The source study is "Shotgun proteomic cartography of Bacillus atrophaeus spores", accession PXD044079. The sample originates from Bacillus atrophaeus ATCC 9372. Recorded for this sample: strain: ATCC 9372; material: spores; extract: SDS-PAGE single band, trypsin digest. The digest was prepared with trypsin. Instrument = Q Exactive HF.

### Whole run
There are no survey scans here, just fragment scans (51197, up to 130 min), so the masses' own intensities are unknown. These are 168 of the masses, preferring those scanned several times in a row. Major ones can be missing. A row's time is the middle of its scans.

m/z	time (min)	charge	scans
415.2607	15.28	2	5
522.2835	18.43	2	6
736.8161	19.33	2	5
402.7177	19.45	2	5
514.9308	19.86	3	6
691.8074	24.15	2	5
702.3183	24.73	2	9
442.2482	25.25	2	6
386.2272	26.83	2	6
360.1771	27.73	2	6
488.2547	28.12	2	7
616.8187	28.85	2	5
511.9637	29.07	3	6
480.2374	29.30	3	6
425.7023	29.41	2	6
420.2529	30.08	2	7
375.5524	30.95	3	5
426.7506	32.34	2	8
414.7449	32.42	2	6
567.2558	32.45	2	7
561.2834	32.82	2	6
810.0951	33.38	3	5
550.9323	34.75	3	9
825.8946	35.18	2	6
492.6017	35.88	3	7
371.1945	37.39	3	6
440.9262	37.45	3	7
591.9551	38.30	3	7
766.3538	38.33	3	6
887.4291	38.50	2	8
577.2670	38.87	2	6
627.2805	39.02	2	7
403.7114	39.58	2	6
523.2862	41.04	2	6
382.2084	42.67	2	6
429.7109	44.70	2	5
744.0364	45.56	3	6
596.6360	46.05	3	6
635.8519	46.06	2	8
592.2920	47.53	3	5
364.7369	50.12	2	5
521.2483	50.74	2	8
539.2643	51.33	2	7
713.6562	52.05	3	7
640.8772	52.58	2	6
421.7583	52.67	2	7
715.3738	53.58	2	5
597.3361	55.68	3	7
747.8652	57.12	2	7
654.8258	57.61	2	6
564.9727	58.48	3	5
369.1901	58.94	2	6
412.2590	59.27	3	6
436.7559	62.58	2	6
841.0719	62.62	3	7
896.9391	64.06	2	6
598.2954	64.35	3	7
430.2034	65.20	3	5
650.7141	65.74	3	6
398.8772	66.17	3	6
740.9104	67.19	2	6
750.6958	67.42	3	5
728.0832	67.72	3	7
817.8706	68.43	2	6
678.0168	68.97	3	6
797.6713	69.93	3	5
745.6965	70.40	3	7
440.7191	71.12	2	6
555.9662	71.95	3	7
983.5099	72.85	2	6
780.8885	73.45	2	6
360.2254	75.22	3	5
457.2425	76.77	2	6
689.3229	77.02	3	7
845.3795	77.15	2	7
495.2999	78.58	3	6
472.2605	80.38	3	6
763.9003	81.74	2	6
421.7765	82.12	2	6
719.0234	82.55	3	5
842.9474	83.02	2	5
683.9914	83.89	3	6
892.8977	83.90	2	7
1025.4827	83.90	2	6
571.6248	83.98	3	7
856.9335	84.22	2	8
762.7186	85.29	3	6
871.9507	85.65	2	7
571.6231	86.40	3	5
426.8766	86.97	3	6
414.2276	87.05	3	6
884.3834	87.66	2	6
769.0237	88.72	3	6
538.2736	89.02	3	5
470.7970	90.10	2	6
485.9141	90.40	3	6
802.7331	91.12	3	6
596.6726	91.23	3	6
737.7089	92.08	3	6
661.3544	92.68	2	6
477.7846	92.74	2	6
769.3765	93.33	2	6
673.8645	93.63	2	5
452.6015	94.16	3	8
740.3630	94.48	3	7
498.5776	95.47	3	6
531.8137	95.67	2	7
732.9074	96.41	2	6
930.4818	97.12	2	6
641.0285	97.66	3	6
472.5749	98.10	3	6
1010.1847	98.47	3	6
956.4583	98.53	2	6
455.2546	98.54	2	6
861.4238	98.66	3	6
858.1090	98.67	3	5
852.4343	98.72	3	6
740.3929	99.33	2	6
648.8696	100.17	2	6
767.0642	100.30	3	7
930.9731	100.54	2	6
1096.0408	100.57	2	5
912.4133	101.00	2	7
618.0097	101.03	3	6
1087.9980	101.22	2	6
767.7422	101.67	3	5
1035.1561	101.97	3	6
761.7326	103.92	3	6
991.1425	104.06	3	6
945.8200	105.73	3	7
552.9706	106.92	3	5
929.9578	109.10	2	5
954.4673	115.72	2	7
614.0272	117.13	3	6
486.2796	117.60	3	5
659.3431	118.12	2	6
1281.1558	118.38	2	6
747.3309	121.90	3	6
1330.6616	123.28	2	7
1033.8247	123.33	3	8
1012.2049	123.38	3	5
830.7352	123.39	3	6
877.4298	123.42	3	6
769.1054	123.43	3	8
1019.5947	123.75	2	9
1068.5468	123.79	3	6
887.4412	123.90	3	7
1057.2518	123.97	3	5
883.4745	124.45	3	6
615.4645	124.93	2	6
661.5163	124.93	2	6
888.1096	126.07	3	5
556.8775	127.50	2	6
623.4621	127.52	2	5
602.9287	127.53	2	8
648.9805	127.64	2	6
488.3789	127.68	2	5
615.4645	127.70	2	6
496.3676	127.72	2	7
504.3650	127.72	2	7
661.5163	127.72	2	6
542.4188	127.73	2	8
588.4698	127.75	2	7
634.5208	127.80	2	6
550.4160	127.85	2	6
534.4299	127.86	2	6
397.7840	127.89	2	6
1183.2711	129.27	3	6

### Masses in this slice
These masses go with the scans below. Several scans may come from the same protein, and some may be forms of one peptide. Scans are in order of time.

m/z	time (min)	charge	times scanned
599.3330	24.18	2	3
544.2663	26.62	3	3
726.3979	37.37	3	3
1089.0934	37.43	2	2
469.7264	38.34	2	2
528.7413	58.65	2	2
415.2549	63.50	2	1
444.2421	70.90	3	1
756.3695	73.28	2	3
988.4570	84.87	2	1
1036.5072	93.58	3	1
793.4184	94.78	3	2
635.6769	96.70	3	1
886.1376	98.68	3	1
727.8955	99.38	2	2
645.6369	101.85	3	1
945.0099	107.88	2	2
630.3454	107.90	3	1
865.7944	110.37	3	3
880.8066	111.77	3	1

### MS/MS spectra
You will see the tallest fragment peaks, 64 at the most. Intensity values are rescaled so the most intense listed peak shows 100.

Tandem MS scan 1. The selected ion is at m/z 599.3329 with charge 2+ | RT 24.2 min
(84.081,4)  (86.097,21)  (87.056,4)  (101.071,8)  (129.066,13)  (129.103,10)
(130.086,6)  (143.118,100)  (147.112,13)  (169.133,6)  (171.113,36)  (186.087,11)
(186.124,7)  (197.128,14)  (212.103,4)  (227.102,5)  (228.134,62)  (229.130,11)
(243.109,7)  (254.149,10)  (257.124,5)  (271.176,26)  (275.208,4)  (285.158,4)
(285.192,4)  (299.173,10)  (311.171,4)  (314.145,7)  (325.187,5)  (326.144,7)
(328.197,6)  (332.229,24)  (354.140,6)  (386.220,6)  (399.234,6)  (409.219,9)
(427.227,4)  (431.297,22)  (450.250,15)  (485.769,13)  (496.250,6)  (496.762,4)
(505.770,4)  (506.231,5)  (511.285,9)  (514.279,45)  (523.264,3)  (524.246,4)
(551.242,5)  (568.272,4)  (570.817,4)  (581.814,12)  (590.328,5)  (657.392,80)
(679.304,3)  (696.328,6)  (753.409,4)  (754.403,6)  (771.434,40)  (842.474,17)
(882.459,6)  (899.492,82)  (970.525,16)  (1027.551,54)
Proposed sequence: GLGAGANPEVGKK - 0.99
From: Cell division protein FtsZ (ftsZ, A0ABM5LVY4)
Annotation: 143.12 = a2, 899.49 = y9, 657.39 = y6, 228.13 = b3, 1027.55 = y11, 514.28 = y11^2, 771.43 = y7, 171.11 = b2, 271.18 = a4, 332.23 = y3, 431.30 = y4, 86.10 = Imm-L/I, 842.47 = y8, 970.53 = y10, 450.25 = y9^2, 485.77 = y10^2, 147.11 = y1, 129.07 = internal-GA, 186.09 = internal-AN, 299.17 = b4, 129.10 = y1-H2O, 511.29 = internal-PEVGK, 409.22 = b6-H2O, 101.07 = internal-GA-CO, 186.12 = internal-GK, 314.15 = internal-AGAN, 243.11 = internal-GAN, 399.23 = a6, 130.09 = y1-NH3, 754.40 = y7-NH3, 882.46 = y9-NH3, 386.22 = y7^2, 227.10 = internal-PE, 590.33 = parent-H2O^2, 257.12 = internal-GAGA, 570.82 = y12^2, 524.25 = b7-NH3, 275.21 = y2, 87.06 = Imm-N, 84.08 = Imm-K-NH3, 285.19 = internal-VGK, 505.77 = y11-NH3^2, 427.23 = b6, 212.10 = internal-NP, 523.26 = b7-H2O

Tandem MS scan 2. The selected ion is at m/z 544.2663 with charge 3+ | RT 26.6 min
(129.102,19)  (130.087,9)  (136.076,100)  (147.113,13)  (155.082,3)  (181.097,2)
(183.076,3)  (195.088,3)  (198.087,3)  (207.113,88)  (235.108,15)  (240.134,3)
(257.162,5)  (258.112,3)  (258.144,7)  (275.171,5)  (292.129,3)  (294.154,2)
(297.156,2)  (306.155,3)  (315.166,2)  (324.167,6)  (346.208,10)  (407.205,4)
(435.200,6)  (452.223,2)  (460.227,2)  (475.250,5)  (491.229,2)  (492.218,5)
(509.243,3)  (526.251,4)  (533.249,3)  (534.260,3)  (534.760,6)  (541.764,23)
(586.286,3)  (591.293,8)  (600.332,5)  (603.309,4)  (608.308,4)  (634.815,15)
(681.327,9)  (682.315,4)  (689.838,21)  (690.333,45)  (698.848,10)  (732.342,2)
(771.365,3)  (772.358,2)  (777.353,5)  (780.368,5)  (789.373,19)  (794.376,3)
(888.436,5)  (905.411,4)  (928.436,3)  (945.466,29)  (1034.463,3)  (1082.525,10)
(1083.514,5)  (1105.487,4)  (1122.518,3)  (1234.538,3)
Proposed sequence: AYQSVHGVGEQEAQK - 0.99
From: Bifunctional cytochrome P450/NADPH--P450 reductase (BATR1942_01195, A0ABN3Z921)
Annotation: 136.08 = Imm-Y, 207.11 = a2, 690.33 = y13-NH3^2, 945.47 = y9, 541.76 = y10^2, 689.84 = y13-H2O^2, 789.37 = y7, 129.10 = y1-H2O, 634.82 = y12^2, 235.11 = b2, 147.11 = y1, 698.85 = y13^2, 1082.53 = y10, 346.21 = y3, 130.09 = y1-NH3, 591.29 = y11^2, 258.14 = y2-NH3, 324.17 = internal-SVH, 780.37 = y14^2, 257.16 = y2-H2O, 888.44 = y8, 275.17 = y2, 475.25 = y4, 603.31 = y5, 292.13 = internal-YQ, 586.29 = y5-NH3, 928.44 = y9-NH3, 306.16 = internal-SVH-H2O, 195.09 = internal-HG, 533.25 = y10-NH3^2, 771.37 = y7-H2O, 452.22 = internal-QSVH, 315.17 = internal-QSV, 297.16 = internal-QSV-H2O, 294.15 = internal-VHG

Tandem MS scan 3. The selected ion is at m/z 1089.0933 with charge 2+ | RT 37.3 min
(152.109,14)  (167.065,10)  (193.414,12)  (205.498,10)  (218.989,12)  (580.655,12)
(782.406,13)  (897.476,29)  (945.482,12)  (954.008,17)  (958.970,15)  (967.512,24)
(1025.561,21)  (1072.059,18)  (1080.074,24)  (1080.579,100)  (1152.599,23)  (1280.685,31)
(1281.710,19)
Proposed sequence: QQRPSLNQSIKPQNQSVPK - 0.60
From: Cell division protein FtsZ (ftsZ, A0ABM5LVY4), if the peptide is right
Annotation: 1080.58 = parent-NH3^2, 1280.69 = b11, 897.48 = y8, 967.51 = b17^2, 1080.07 = parent-H2O^2, 1152.60 = b10, 1025.56 = y9, 958.97 = b17-NH3^2, 782.41 = y7-H2O

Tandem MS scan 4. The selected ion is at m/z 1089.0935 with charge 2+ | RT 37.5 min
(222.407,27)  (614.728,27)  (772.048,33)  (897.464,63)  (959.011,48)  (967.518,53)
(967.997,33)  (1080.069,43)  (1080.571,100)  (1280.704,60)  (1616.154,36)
Proposed sequence: QQRPSLNQSIKPQNQSVPK - 0.60
From: Cell division protein FtsZ (ftsZ, A0ABM5LVY4), if the peptide is right
Annotation: 1080.57 = parent-NH3^2, 897.46 = y8, 1280.70 = b11, 967.52 = b17^2, 959.01 = b17-NH3^2, 1080.07 = parent-H2O^2

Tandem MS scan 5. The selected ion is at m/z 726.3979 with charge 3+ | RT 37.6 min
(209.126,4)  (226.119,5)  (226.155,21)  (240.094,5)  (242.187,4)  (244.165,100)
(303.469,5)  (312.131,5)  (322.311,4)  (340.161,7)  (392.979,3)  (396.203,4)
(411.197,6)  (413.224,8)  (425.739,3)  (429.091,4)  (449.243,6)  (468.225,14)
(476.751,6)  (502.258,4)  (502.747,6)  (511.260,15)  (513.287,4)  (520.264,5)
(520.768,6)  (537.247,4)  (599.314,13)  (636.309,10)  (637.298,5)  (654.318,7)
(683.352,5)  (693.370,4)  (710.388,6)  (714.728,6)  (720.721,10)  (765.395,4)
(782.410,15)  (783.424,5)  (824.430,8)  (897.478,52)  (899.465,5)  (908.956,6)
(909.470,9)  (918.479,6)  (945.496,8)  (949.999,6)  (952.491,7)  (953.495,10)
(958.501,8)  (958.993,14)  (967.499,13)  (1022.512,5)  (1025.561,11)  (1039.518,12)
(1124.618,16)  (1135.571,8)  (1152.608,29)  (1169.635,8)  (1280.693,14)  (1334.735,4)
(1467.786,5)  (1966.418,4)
Proposed sequence: QQRPSLNQSIKPQNQSVPK - 0.90
From: Cell division protein FtsZ (ftsZ, A0ABM5LVY4)
Annotation: 244.17 = y2, 897.48 = y8, 1152.61 = b10, 226.16 = y2-H2O, 1124.62 = a10, 511.26 = b9-H2O^2, 782.41 = y7-H2O, 1280.69 = b11, 958.99 = b17-NH3^2, 967.50 = b17^2, 1039.52 = b9, 1025.56 = y9, 720.72 = parent-NH3^3, 909.47 = b16-NH3^2, 824.43 = b7, 413.22 = b3, 1135.57 = b10-NH3, 958.50 = b17-H2O^2, 654.32 = internal-PQNQSV, 952.49 = b8, 340.16 = internal-PQN, 710.39 = b6, 520.77 = b9^2 M+1, 908.96 = b16-H2O^2, 476.75 = b8^2, 449.24 = y8^2, 226.12 = internal-PQ, 240.09 = b2-NH3, 1022.51 = b9-NH3, 520.26 = b9^2, 1467.79 = y13, 693.37 = b6-NH3, 242.19 = internal-IK, 513.29 = y9^2, 396.20 = b3-NH3

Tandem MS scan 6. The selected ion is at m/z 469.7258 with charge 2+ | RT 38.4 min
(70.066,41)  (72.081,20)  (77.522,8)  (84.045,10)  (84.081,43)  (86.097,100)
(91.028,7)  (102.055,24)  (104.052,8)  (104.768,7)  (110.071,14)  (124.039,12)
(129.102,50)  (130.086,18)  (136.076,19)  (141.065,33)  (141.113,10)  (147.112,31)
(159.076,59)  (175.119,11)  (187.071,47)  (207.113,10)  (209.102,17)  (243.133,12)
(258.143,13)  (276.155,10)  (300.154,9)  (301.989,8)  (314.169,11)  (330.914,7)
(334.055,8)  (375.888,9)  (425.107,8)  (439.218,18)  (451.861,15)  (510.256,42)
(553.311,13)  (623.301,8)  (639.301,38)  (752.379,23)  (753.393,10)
Proposed sequence: GELEAYEK - 0.99
From: Bifunctional cytochrome P450/NADPH--P450 reductase (BATR1942_01195, A0ABN3Z921)
Annotation: 86.10 = Imm-L/I, 159.08 = a2, 129.10 = y1-H2O, 187.07 = b2, 84.08 = Imm-K-NH3, 510.26 = y4, 639.30 = y5, 147.11 = y1, 102.06 = Imm-E, 752.38 = y6, 136.08 = Imm-Y, 130.09 = y1-NH3, 439.22 = y3, 258.14 = y2-H2O, 243.13 = internal-EL, 314.17 = internal-LEA, 84.05 = Imm-E-H2O, 276.16 = y2, 300.15 = b3

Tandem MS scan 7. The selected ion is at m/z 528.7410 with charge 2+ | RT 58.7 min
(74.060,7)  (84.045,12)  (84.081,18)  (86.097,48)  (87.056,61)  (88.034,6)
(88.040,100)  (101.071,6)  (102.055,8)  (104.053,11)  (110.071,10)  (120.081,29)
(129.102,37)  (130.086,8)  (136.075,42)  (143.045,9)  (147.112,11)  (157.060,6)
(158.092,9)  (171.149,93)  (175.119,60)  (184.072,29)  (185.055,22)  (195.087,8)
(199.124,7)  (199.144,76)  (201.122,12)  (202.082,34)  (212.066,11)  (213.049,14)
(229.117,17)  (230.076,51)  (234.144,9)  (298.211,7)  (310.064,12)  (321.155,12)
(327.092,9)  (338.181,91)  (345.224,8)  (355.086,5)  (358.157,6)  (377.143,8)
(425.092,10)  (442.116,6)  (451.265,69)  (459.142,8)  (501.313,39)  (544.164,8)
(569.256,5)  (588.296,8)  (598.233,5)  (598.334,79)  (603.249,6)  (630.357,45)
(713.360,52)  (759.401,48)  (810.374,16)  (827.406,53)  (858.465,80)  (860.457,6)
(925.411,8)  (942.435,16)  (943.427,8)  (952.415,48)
Proposed sequence: NDNDFIYR - 0.99
From: Bifunctional cytochrome P450/NADPH--P450 reductase (BATR1942_01195, A0ABN3Z921)
Annotation: 88.04 = Imm-D, 338.18 = y2, 598.33 = y4, 451.27 = y3, 87.06 = a1, 175.12 = y1, 827.41 = y6, 713.36 = y5, 230.08 = b2, 86.10 = Imm-L/I, 136.08 = Imm-Y, 202.08 = a2, 120.08 = Imm-F, 810.37 = y6-NH3, 942.44 = y7, 213.05 = b2-NH3, 321.16 = y2-NH3, 212.07 = b2-H2O, 327.09 = b3-NH3, 158.09 = y1-NH3, 925.41 = y7-NH3, 459.14 = b4, 377.14 = internal-NDF, 442.12 = b4-NH3
Further peaks fit a co-eluting peptide: VVVEEGVIGR (2+), giving 199.14 = b2, 298.21 = b3, 345.22 = y3, 501.31 = y5, 630.36 = y6, 759.40 = y7, 858.47 = y8

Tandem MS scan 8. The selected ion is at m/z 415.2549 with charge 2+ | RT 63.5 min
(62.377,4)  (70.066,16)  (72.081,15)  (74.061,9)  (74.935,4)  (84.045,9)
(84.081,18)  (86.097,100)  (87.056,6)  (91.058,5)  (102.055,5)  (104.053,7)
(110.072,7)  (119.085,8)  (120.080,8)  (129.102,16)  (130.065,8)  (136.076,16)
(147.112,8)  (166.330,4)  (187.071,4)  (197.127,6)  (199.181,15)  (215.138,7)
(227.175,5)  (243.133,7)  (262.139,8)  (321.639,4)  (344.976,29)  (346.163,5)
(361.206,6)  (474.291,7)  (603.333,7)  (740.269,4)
Proposed sequence: ILEIVDK - 0.99
From: Cell division protein FtsZ (ftsZ, A0ABM5LVY4)
Annotation: 86.10 = Imm-L/I, 84.08 = Imm-K-NH3, 129.10 = y1-H2O, 72.08 = Imm-V, 199.18 = a2, 84.05 = Imm-E-H2O, 262.14 = y2, 147.11 = y1, 474.29 = y4, 603.33 = y5, 215.14 = internal-LE-CO, 243.13 = internal-LE, 361.21 = y3, 102.06 = Imm-E, 227.18 = b2

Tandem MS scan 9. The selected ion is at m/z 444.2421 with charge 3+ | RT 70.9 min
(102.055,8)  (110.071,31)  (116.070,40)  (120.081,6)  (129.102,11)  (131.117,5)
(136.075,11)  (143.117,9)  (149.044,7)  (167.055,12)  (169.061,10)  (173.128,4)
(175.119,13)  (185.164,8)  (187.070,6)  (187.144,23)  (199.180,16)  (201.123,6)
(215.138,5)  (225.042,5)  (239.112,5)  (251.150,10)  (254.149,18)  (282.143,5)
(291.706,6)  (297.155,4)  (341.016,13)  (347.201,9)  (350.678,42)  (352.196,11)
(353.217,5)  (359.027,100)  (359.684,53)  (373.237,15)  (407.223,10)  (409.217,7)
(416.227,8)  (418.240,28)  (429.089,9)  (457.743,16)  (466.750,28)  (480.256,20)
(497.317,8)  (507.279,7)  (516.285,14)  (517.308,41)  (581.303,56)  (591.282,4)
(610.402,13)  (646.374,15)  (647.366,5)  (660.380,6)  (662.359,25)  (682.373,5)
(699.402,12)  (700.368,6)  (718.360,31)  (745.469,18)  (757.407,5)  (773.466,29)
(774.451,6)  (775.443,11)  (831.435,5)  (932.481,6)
Proposed sequence: EGIVTLHTAFSR - 0.99
From: Bifunctional cytochrome P450/NADPH--P450 reductase (BATR1942_01195, A0ABN3Z921)
Annotation: 581.30 = y5, 359.68 = y6^2, 350.68 = y6-H2O^2, 110.07 = Imm-H, 718.36 = y6, 466.75 = y8^2, 480.26 = y4, 457.74 = y8-H2O^2, 516.29 = y9^2, 175.12 = y1, 352.20 = internal-TLH, 407.22 = y7-H2O^2, 169.06 = b2-H2O, 416.23 = y7^2, 102.06 = a1, 507.28 = y9-H2O^2, 409.22 = y3, 187.07 = b2, 120.08 = Imm-F, 932.48 = y8, 831.44 = y7, 282.14 = b3-H2O
Further peaks fit a co-eluting peptide: TKLLNEIVATAR (3+), giving 347.20 = y3, 418.24 = y4, 517.31 = y5, 699.40 = b6

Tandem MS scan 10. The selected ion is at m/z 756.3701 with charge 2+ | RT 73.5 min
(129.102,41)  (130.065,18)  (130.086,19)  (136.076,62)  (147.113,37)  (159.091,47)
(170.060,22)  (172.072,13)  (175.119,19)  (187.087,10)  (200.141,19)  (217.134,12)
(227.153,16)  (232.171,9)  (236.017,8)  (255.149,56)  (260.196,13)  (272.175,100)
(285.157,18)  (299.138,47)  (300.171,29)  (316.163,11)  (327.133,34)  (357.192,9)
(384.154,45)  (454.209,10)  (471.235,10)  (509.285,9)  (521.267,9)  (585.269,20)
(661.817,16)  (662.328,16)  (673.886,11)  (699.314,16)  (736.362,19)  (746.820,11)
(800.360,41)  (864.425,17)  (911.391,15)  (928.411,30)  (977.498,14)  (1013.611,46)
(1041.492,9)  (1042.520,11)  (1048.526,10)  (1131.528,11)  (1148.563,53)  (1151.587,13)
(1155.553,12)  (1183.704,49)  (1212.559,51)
Proposed sequence: WLGNLQTNGM[+15.9949]YAK - 0.99
From: Bifunctional cytochrome P450/NADPH--P450 reductase (BATR1942_01195, A0ABN3Z921)
Annotation: 272.18 = a2, 136.08 = Imm-Y, 1148.56 = y11-CH4SO, 1212.56 = y11, 159.09 = Imm-W, 129.10 = y1-H2O, 800.36 = y7, 147.11 = y1, 928.41 = y8, 300.17 = b2, 585.27 = y5, 130.09 = y1-NH3, 736.36 = y7-CH4SO, 200.14 = y2-H2O, 285.16 = internal-LGN, 864.43 = y8-CH4SO, 699.31 = y6, 911.39 = y8-NH3, 977.50 = y9-CH4SO, 172.07 = internal-GN, 1155.55 = y10, 1131.53 = b10, 471.24 = b4, 454.21 = b4-NH3, 357.19 = b3, 1041.49 = y9

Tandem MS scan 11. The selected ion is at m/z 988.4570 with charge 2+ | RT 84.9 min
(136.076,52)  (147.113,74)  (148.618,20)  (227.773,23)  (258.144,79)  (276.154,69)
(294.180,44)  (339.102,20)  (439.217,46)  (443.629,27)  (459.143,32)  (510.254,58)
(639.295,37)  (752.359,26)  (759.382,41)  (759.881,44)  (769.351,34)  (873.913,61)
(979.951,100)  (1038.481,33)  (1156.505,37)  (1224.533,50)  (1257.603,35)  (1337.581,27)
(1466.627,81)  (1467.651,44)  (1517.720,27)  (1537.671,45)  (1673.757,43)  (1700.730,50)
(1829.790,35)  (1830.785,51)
Against scan 6, this peptide measures about 1037.46 Da heavier. Shared peaks include scan 6's y1, y2, y3, y4 and y5. Shifted by that mass: that scan's b2 to 1224.53 (b10 here).
Proposed sequence: NDNDFIYRGELEAYEK - 0.99
From: Bifunctional cytochrome P450/NADPH--P450 reductase (BATR1942_01195, A0ABN3Z921)
Annotation: 979.95 = parent-NH3^2, 1466.63 = b12, 258.14 = y2-H2O, 147.11 = y1, 276.15 = y2, 873.91 = y14^2, 510.25 = y4, 136.08 = Imm-Y, 1830.79 = b15 M+1, 1700.73 = b14, 1224.53 = b10, 439.22 = y3, 1537.67 = b13, 759.88 = y12^2 M+1, 759.38 = y12^2, 639.30 = y5, 1257.60 = y10, 1829.79 = b15, 769.35 = b13^2, 459.14 = b4, 1337.58 = b11

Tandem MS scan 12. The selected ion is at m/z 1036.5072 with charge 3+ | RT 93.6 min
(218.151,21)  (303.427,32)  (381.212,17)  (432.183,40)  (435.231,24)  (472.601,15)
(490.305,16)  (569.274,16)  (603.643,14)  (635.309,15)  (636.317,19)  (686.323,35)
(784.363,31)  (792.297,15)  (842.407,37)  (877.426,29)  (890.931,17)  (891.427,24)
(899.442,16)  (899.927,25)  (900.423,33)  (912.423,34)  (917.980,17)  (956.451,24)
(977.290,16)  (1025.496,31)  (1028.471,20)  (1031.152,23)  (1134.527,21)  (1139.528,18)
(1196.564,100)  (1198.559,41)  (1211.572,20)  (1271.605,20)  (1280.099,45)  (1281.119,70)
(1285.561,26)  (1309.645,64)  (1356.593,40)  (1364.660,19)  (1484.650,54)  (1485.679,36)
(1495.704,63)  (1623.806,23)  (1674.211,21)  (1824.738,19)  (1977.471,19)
Proposed sequence: AYQSVHGVGEQEAQKWLGNLQTNGMYAK - 0.99
From: Bifunctional cytochrome P450/NADPH--P450 reductase (BATR1942_01195, A0ABN3Z921)
Annotation: 1196.56 = y11, 1309.65 = y12, 1495.70 = y13, 1484.65 = b14, 1280.10 = y23^2, 1356.59 = b13, 432.18 = b4-H2O, 842.41 = b8, 686.32 = b6, 912.42 = y8, 900.42 = b16^2 M+1, 784.36 = y7, 1025.50 = y9, 1285.56 = b12, 899.93 = b16^2, 891.43 = b16-NH3^2, 956.45 = b17^2, 1623.81 = y14, 218.15 = y2, 1211.57 = y22^2, 1271.61 = y23-NH3^2, 1028.47 = b10, 1364.66 = y25-NH3^2, 1139.53 = b11-NH3, 381.21 = y3, 890.93 = b16-H2O^2, 569.27 = y5, 899.44 = b9

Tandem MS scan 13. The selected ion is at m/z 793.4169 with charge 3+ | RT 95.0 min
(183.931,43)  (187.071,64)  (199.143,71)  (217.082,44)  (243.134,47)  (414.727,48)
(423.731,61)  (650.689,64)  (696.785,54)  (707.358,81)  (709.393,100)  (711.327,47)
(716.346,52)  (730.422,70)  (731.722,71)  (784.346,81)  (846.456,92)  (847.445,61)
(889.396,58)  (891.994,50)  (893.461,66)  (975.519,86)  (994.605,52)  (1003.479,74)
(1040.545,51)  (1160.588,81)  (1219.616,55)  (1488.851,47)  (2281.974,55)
Proposed sequence: GELEAYEKEGIVTLHTAFSRK - 0.60
From: Bifunctional cytochrome P450/NADPH--P450 reductase (BATR1942_01195, A0ABN3Z921), if the peptide is right
Annotation: 709.39 = y6, 846.46 = y7, 975.52 = y17^2, 187.07 = b2, 423.73 = y7^2, 414.73 = y7-H2O^2

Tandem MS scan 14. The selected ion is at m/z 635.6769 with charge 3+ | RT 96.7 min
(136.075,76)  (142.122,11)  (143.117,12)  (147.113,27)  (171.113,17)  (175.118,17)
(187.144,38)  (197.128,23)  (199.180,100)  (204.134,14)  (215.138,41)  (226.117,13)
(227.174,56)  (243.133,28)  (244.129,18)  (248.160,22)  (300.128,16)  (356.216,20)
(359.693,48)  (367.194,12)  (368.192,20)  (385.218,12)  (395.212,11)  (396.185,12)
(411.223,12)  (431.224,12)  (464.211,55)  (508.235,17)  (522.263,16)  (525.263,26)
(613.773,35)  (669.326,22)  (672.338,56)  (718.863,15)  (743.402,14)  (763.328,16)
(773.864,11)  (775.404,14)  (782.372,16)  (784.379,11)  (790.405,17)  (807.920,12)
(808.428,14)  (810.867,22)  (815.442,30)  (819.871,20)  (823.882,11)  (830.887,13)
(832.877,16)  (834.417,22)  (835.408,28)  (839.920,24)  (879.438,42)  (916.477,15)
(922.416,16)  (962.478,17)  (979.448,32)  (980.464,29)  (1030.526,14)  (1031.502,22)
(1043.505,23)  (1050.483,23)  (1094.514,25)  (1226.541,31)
Proposed sequence: ILEIVDKNTPM[+15.9949]LEAFR - 0.99
From: Cell division protein FtsZ (ftsZ, A0ABM5LVY4)
Annotation: 199.18 = a2, 227.17 = b2, 879.44 = y7, 815.44 = y7-CH4SO, 1094.51 = y9, 839.92 = y14^2, 669.33 = y11^2, 356.22 = b3, 175.12 = y1, 962.48 = y8-H2O, 522.26 = y4, 782.37 = y6, 718.86 = y12^2, 743.40 = y13-CH4SO^2, 775.40 = y13^2, 808.43 = y14-CH4SO^2 M+1, 1030.53 = y9-CH4SO, 431.22 = y7-H2O^2, 807.92 = y14-CH4SO^2

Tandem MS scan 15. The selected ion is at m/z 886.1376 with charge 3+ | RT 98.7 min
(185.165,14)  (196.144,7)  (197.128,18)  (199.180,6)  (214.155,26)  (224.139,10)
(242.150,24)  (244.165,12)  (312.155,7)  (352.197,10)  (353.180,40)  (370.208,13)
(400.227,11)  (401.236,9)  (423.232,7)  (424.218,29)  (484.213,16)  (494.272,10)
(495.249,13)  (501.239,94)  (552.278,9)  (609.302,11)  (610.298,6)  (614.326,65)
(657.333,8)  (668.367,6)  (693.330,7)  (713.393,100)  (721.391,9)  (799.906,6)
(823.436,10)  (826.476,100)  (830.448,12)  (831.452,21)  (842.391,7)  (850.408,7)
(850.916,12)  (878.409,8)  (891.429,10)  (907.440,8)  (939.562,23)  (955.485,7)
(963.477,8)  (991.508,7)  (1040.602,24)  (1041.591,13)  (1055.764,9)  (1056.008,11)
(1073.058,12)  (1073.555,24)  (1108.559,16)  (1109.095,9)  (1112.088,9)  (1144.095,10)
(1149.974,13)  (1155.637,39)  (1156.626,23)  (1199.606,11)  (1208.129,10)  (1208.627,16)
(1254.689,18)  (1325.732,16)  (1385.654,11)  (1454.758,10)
Proposed sequence: QLQAAGGITSM[+15.9949]KEAVDTLIVIPNDR - 0.99
From: Cell division protein FtsZ (ftsZ, A0ABM5LVY4)
Annotation: 713.39 = y6, 826.48 = y7, 501.24 = y4, 614.33 = y5, 353.18 = b3-NH3, 1155.64 = y10, 424.22 = b4-NH3, 214.16 = a2, 1073.56 = y20^2 M+1, 242.15 = b2, 1040.60 = y9, 939.56 = y8, 1254.69 = y11, 1325.73 = y12, 1208.63 = y23^2 M+1, 484.21 = y4-NH3, 495.25 = b5-NH3, 370.21 = b3, 850.92 = b17-NH3^2, 1073.06 = y20^2, 609.30 = b7-NH3, 1385.65 = b14-NH3, 1199.61 = y23-NH3^2, 352.20 = b3-H2O, 224.14 = b2-H2O, 1454.76 = y13, 823.44 = b9-NH3, 1208.13 = y23^2, 494.27 = b5-H2O, 1144.10 = y22^2, 552.28 = b6-NH3, 721.39 = b8-H2O, 657.33 = b13-H2O^2, 907.44 = b18-NH3^2, 693.33 = b14-NH3^2, 850.41 = b17-H2O^2, 423.23 = b4-H2O, 799.91 = b16-H2O^2

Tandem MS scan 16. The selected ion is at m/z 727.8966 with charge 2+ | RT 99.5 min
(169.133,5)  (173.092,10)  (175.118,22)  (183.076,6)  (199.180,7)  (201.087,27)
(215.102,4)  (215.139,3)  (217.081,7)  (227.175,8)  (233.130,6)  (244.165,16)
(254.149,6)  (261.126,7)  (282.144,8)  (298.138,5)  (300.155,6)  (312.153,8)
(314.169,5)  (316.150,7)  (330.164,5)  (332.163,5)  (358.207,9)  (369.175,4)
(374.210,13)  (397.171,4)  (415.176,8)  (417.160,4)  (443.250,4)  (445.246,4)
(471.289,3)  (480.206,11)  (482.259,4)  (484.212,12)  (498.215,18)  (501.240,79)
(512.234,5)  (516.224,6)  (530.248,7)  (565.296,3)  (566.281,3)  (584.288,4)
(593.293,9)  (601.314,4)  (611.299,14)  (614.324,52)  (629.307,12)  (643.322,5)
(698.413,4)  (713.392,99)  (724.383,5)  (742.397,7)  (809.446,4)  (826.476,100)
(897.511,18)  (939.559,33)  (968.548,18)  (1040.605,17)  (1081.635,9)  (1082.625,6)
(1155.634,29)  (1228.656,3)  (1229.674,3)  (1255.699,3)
Compared with scan 15, this peptide measures about 1201.61 Da lighter. Shared peaks include scan 15's y4, y5, y6, y7, y8, y9 and y10.
Proposed sequence: EAVDTLIVIPNDR - 0.99
From: Cell division protein FtsZ (ftsZ, A0ABM5LVY4)
Annotation: 826.48 = y7, 713.39 = y6, 501.24 = y4, 614.32 = y5, 939.56 = y8, 1155.63 = y10, 201.09 = b2, 175.12 = y1, 498.22 = b5-H2O, 1040.61 = y9, 611.30 = b6-H2O, 484.21 = y4-NH3, 629.31 = b6, 173.09 = a2, 312.15 = internal-DTL-H2O, 282.14 = b3-H2O, 217.08 = internal-DT, 316.15 = internal-VDT, 742.40 = b7, 183.08 = b2-H2O, 516.22 = b5, 300.16 = b3, 724.38 = b7-H2O, 330.16 = internal-DTL, 298.14 = internal-VDT-H2O, 809.45 = y7-NH3, 397.17 = b4-H2O, 215.10 = internal-VD, 443.25 = internal-DTLI, 601.31 = a6, 215.14 = internal-TL
Further peaks fit a co-eluting peptide: ILM[+15.9949]LAAQNILNPK (2+), giving 227.18 = b2, 244.17 = y2, 358.21 = y3, 374.21 = b3, 471.29 = y4, 698.41 = y6, 897.51 = y8, 968.55 = y9, 1081.64 = y10

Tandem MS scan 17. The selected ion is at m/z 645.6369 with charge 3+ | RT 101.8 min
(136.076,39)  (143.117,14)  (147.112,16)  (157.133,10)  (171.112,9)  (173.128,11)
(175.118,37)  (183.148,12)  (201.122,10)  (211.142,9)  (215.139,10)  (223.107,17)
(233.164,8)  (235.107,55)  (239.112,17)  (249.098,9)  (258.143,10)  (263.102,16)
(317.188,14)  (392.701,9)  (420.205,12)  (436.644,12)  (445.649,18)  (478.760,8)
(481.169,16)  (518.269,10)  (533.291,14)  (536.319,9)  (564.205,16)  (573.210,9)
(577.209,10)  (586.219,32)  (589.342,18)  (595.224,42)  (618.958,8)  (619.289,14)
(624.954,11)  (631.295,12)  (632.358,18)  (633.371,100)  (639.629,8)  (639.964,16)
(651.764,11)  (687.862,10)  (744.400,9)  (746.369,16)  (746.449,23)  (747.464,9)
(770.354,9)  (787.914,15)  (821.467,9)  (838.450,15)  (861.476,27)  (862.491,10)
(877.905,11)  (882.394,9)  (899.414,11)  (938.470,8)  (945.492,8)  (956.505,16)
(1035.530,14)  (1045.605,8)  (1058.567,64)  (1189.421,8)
Proposed sequence: HTSQPADDALDIPTFLR plus a calcium ion in place of two protons (+37.947 Da), site not determined - 0.90
From: Cell division protein FtsZ (ftsZ, A0ABM5LVY4)
Annotation: 633.37 = y5, 595.22 = b11^2, 175.12 = y1, 586.22 = b11-H2O^2, 861.48 = y7, 746.45 = y6, 445.65 = b8^2, 239.11 = b2, 639.96 = parent-NH3^3, 481.17 = b9^2, 317.19 = y5^2, 436.64 = b8-H2O^2, 651.76 = b12^2, 899.41 = y16^2, 536.32 = y4, 1045.61 = y9, 1189.42 = b11, 639.63 = parent-H2O^3

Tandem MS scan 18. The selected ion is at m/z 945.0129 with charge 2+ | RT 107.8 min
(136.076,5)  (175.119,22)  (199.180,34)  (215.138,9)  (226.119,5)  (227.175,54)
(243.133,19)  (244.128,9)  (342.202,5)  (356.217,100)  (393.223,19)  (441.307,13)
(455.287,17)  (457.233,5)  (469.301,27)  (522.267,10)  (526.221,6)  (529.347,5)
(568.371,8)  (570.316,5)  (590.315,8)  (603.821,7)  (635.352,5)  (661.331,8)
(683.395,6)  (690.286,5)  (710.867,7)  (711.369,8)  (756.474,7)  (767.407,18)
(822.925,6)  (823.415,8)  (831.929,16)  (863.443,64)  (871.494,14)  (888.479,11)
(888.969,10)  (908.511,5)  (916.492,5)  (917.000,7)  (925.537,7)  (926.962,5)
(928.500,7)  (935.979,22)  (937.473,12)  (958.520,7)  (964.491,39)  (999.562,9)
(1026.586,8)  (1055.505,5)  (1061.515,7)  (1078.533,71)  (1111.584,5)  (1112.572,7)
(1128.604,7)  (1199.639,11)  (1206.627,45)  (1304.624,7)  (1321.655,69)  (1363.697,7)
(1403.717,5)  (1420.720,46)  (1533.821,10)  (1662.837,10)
Relative to scan 14, this peptide measures about 16.00 Da lighter. Recurring here: that scan's b2, b3, y1 and y4. Shifted by that mass, divided by the ion's charge: scan 14's y7 to 863.44, y9 to 1078.53, y11^2 to 661.33, y12^2 to 710.87, y13^2 to 767.41.
Proposed sequence: ILEIVDKNTPMLEAFR - 0.99
From: Cell division protein FtsZ (ftsZ, A0ABM5LVY4)
Annotation: 356.22 = b3, 1078.53 = y9, 1321.66 = y11, 863.44 = y7, 227.18 = b2, 1420.72 = y12, 1206.63 = y10, 964.49 = y8, 199.18 = a2, 469.30 = b4, 175.12 = y1, 393.22 = y3, 243.13 = internal-LE, 767.41 = y13^2, 455.29 = internal-LEIV, 831.93 = y14^2, 441.31 = a4, 888.48 = y15^2, 522.27 = y4, 1662.84 = y14, 1533.82 = y13, 244.13 = internal-DK, 215.14 = internal-LE-CO, 1026.59 = b9, 568.37 = b5, 661.33 = y11^2, 823.42 = y14-NH3^2, 711.37 = y12^2 M+1, 1304.62 = y11-NH3, 925.54 = b8, 710.87 = y12^2, 603.82 = y10^2, 1061.52 = y9-NH3, 683.40 = b6, 822.93 = y14-H2O^2, 457.23 = internal-EIVD, 635.35 = y5, 342.20 = internal-EIV, 908.51 = b8-NH3

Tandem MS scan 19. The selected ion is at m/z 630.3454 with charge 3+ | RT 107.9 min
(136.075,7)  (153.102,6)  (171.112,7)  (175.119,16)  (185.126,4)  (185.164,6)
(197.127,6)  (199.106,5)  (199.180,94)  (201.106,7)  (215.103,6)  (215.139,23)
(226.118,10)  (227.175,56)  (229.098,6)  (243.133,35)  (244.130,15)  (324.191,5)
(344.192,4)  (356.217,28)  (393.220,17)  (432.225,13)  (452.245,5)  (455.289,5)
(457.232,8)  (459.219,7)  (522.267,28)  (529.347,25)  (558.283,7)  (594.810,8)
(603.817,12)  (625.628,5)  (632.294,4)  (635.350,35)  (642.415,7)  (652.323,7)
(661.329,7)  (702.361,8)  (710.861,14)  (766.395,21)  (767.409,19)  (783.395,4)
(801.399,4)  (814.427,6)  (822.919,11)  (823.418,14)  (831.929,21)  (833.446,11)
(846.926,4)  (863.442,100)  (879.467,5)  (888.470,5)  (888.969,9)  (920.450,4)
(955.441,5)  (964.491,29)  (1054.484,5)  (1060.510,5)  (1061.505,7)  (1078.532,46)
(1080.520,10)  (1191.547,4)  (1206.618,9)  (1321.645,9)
Same neutral mass as scan 18, at another charge and at about the same time. Shared peaks include scan 18's y10, y10^2, y11, y11^2, y12^2, y13^2, y14^2 and y15^2.
Proposed sequence: ILEIVDKNTPMLEAFR - 0.99
From: Cell division protein FtsZ (ftsZ, A0ABM5LVY4)
Annotation: 863.44 = y7, 199.18 = a2, 227.18 = b2, 1078.53 = y9, 635.35 = y5, 243.13 = internal-LE, 964.49 = y8, 356.22 = b3, 522.27 = y4, 215.14 = internal-LE-CO, 766.40 = y6, 831.93 = y14^2, 767.41 = y13^2, 393.22 = y3, 175.12 = y1, 244.13 = internal-DK, 710.86 = y12^2, 823.42 = y14-NH3^2, 432.23 = y7^2, 603.82 = y10^2, 822.92 = y14-H2O^2, 1321.65 = y11, 1206.62 = y10, 888.97 = y15^2 M+1, 594.81 = y10-H2O^2, 661.33 = y11^2, 459.22 = internal-DKNT, 171.11 = internal-TP-CO, 652.32 = y11-H2O^2, 1061.51 = y9-NH3, 201.11 = internal-PM-CO, 229.10 = internal-PM, 215.10 = internal-VD, 1060.51 = y9-H2O, 199.11 = internal-TP, 879.47 = y15-H2O^2, 888.47 = y15^2, 455.29 = internal-LEIV, 344.19 = internal-KNT

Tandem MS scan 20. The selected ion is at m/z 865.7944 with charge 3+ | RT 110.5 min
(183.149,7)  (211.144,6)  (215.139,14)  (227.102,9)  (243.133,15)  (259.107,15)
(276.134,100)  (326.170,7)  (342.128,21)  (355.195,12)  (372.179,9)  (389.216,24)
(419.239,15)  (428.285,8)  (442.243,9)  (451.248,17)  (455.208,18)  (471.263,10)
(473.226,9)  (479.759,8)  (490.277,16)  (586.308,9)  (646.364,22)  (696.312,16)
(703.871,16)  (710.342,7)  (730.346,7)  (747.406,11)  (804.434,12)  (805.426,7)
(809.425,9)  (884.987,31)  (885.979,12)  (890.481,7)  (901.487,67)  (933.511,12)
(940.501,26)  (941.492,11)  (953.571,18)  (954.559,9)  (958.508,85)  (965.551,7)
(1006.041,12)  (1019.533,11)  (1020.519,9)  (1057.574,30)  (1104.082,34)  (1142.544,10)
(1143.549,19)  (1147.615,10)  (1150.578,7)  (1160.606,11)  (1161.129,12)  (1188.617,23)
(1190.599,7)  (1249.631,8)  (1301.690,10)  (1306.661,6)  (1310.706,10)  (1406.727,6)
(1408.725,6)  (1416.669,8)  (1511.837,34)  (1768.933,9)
Proposed sequence: FQLPEDPEKPIIMVGPGTGVAPFR - 0.99
From: Bifunctional cytochrome P450/NADPH--P450 reductase (BATR1942_01195, A0ABN3Z921)
Annotation: 276.13 = b2, 958.51 = y10, 901.49 = y9, 1104.08 = y21^2, 1511.84 = y15, 884.99 = y17^2, 1057.57 = y11, 940.50 = y10-H2O, 389.22 = b3, 1188.62 = y12, 646.36 = y6, 342.13 = internal-PED, 451.25 = y9^2, 490.28 = y4, 419.24 = y3, 259.11 = b2-NH3, 355.20 = internal-PEK, 804.43 = y8, 933.51 = y18^2, 747.41 = y7, 1160.61 = y22^2, 941.49 = y10-NH3, 1301.69 = y13, 227.10 = internal-PE, 586.31 = y12-NH3^2, 442.24 = y9-H2O^2, 479.76 = y10^2, 730.35 = b6, 183.15 = internal-LP-CO, 211.14 = internal-LP

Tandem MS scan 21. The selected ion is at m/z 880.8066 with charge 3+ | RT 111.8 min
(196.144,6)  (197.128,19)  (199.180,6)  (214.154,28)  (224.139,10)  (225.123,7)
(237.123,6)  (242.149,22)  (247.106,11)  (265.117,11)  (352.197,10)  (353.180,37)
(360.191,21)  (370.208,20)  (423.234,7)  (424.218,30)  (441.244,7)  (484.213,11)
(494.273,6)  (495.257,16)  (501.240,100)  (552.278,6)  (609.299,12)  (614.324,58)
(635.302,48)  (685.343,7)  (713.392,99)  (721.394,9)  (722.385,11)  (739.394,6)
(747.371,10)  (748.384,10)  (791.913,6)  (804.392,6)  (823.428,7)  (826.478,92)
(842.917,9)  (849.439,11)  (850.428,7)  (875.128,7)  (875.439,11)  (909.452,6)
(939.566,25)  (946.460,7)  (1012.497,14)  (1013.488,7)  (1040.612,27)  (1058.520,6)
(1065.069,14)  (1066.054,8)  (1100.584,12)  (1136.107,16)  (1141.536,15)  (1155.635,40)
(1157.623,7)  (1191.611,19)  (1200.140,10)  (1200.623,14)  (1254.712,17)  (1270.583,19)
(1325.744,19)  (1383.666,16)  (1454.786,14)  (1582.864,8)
Compared with scan 15, the neutral mass is about 15.99 Da lighter. The peaks in common include that scan's y6, y7, y8, y9, y10, y11, y12 and y13. Shifted by that mass, divided by the ion's charge: scan 15's y20^2 to 1065.07, y22^2 to 1136.11, y23^2 to 1200.14.
Proposed sequence: QLQAAGGITSMKEAVDTLIVIPNDR - 0.99
From: Cell division protein FtsZ (ftsZ, A0ABM5LVY4)
Annotation: 501.24 = y4, 713.39 = y6, 826.48 = y7, 614.32 = y5, 1155.64 = y10, 353.18 = b3-NH3, 424.22 = b4-NH3, 214.15 = a2, 1040.61 = y9, 939.57 = y8, 242.15 = b2, 370.21 = b3, 1191.61 = y23-NH3^2, 1325.74 = y12, 1254.71 = y11, 495.26 = b5-NH3, 1136.11 = y22^2, 1454.79 = y13, 1065.07 = y20^2, 609.30 = b7-NH3, 1100.58 = y21^2, 722.39 = b8-NH3, 484.21 = y4-NH3, 352.20 = b3-H2O, 224.14 = b2-H2O, 1200.14 = y23^2, 842.92 = b17-NH3^2, 721.39 = b8-H2O, 1582.86 = y14, 441.24 = b4, 423.23 = b4-H2O, 823.43 = b9-NH3, 875.13 = parent-NH3^3, 685.34 = b14-NH3^2, 225.12 = b2-NH3, 552.28 = b6-NH3, 494.27 = b5-H2O, 1058.52 = b11

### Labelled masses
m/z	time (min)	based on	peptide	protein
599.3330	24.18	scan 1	GLGAGANPEVGKK	ftsZ
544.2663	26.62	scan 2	AYQSVHGVGEQEAQK	Bifunctional cytochrome P450/NADPH--P450 reductase (A0ABN3Z921)
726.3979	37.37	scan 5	QQRPSLNQSIKPQNQSVPK	ftsZ
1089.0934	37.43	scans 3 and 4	QQRPSLNQSIKPQNQSVPK (uncertain)	ftsZ, if the peptide is right
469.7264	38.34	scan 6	GELEAYEK	Bifunctional cytochrome P450/NADPH--P450 reductase (A0ABN3Z921)
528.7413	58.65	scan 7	NDNDFIYR	Bifunctional cytochrome P450/NADPH--P450 reductase (A0ABN3Z921)
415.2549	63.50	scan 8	ILEIVDK	ftsZ
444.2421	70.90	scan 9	EGIVTLHTAFSR	Bifunctional cytochrome P450/NADPH--P450 reductase (A0ABN3Z921)
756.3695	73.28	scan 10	WLGNLQTNGM[+15.9949]YAK	Bifunctional cytochrome P450/NADPH--P450 reductase (A0ABN3Z921)
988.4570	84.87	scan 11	NDNDFIYRGELEAYEK	Bifunctional cytochrome P450/NADPH--P450 reductase (A0ABN3Z921)
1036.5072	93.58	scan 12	AYQSVHGVGEQEAQKWLGNLQTNGMYAK	Bifunctional cytochrome P450/NADPH--P450 reductase (A0ABN3Z921)
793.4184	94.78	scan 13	GELEAYEKEGIVTLHTAFSRK (uncertain)	Bifunctional cytochrome P450/NADPH--P450 reductase (A0ABN3Z921), if the peptide is right
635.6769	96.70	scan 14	ILEIVDKNTPM[+15.9949]LEAFR	ftsZ
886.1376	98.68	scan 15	QLQAAGGITSM[+15.9949]KEAVDTLIVIPNDR	ftsZ
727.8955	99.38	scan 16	EAVDTLIVIPNDR	ftsZ
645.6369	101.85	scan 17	HTSQPADDALDIPTFLR with a calcium ion in place of two protons (+37.947 Da) (unlocalised)	ftsZ
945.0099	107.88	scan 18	ILEIVDKNTPMLEAFR	ftsZ
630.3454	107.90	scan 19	ILEIVDKNTPMLEAFR	ftsZ
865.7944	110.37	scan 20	FQLPEDPEKPIIMVGPGTGVAPFR	Bifunctional cytochrome P450/NADPH--P450 reductase (A0ABN3Z921)
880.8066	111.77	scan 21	QLQAAGGITSMKEAVDTLIVIPNDR	ftsZ

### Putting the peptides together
- Scans 1, 5, 8, 14, 15, 16, 17, 18, 19 and 21: 7 peptides of Cell division protein FtsZ (ftsZ, A0ABM5LVY4). These scans cover residues 68-80, 144-184, 325-343 and 359-375 of its 381 residues. Scans 3 and 4 may belong here too.
- Scans 2, 6, 7, 9, 10, 11, 12 and 20: 8 peptides of Bifunctional cytochrome P450/NADPH--P450 reductase (BATR1942_01195, A0ABN3Z921). These scans cover residues 901-924, 951-978 and 1028-1055 of its 1061 residues. Scan 13 may belong here too.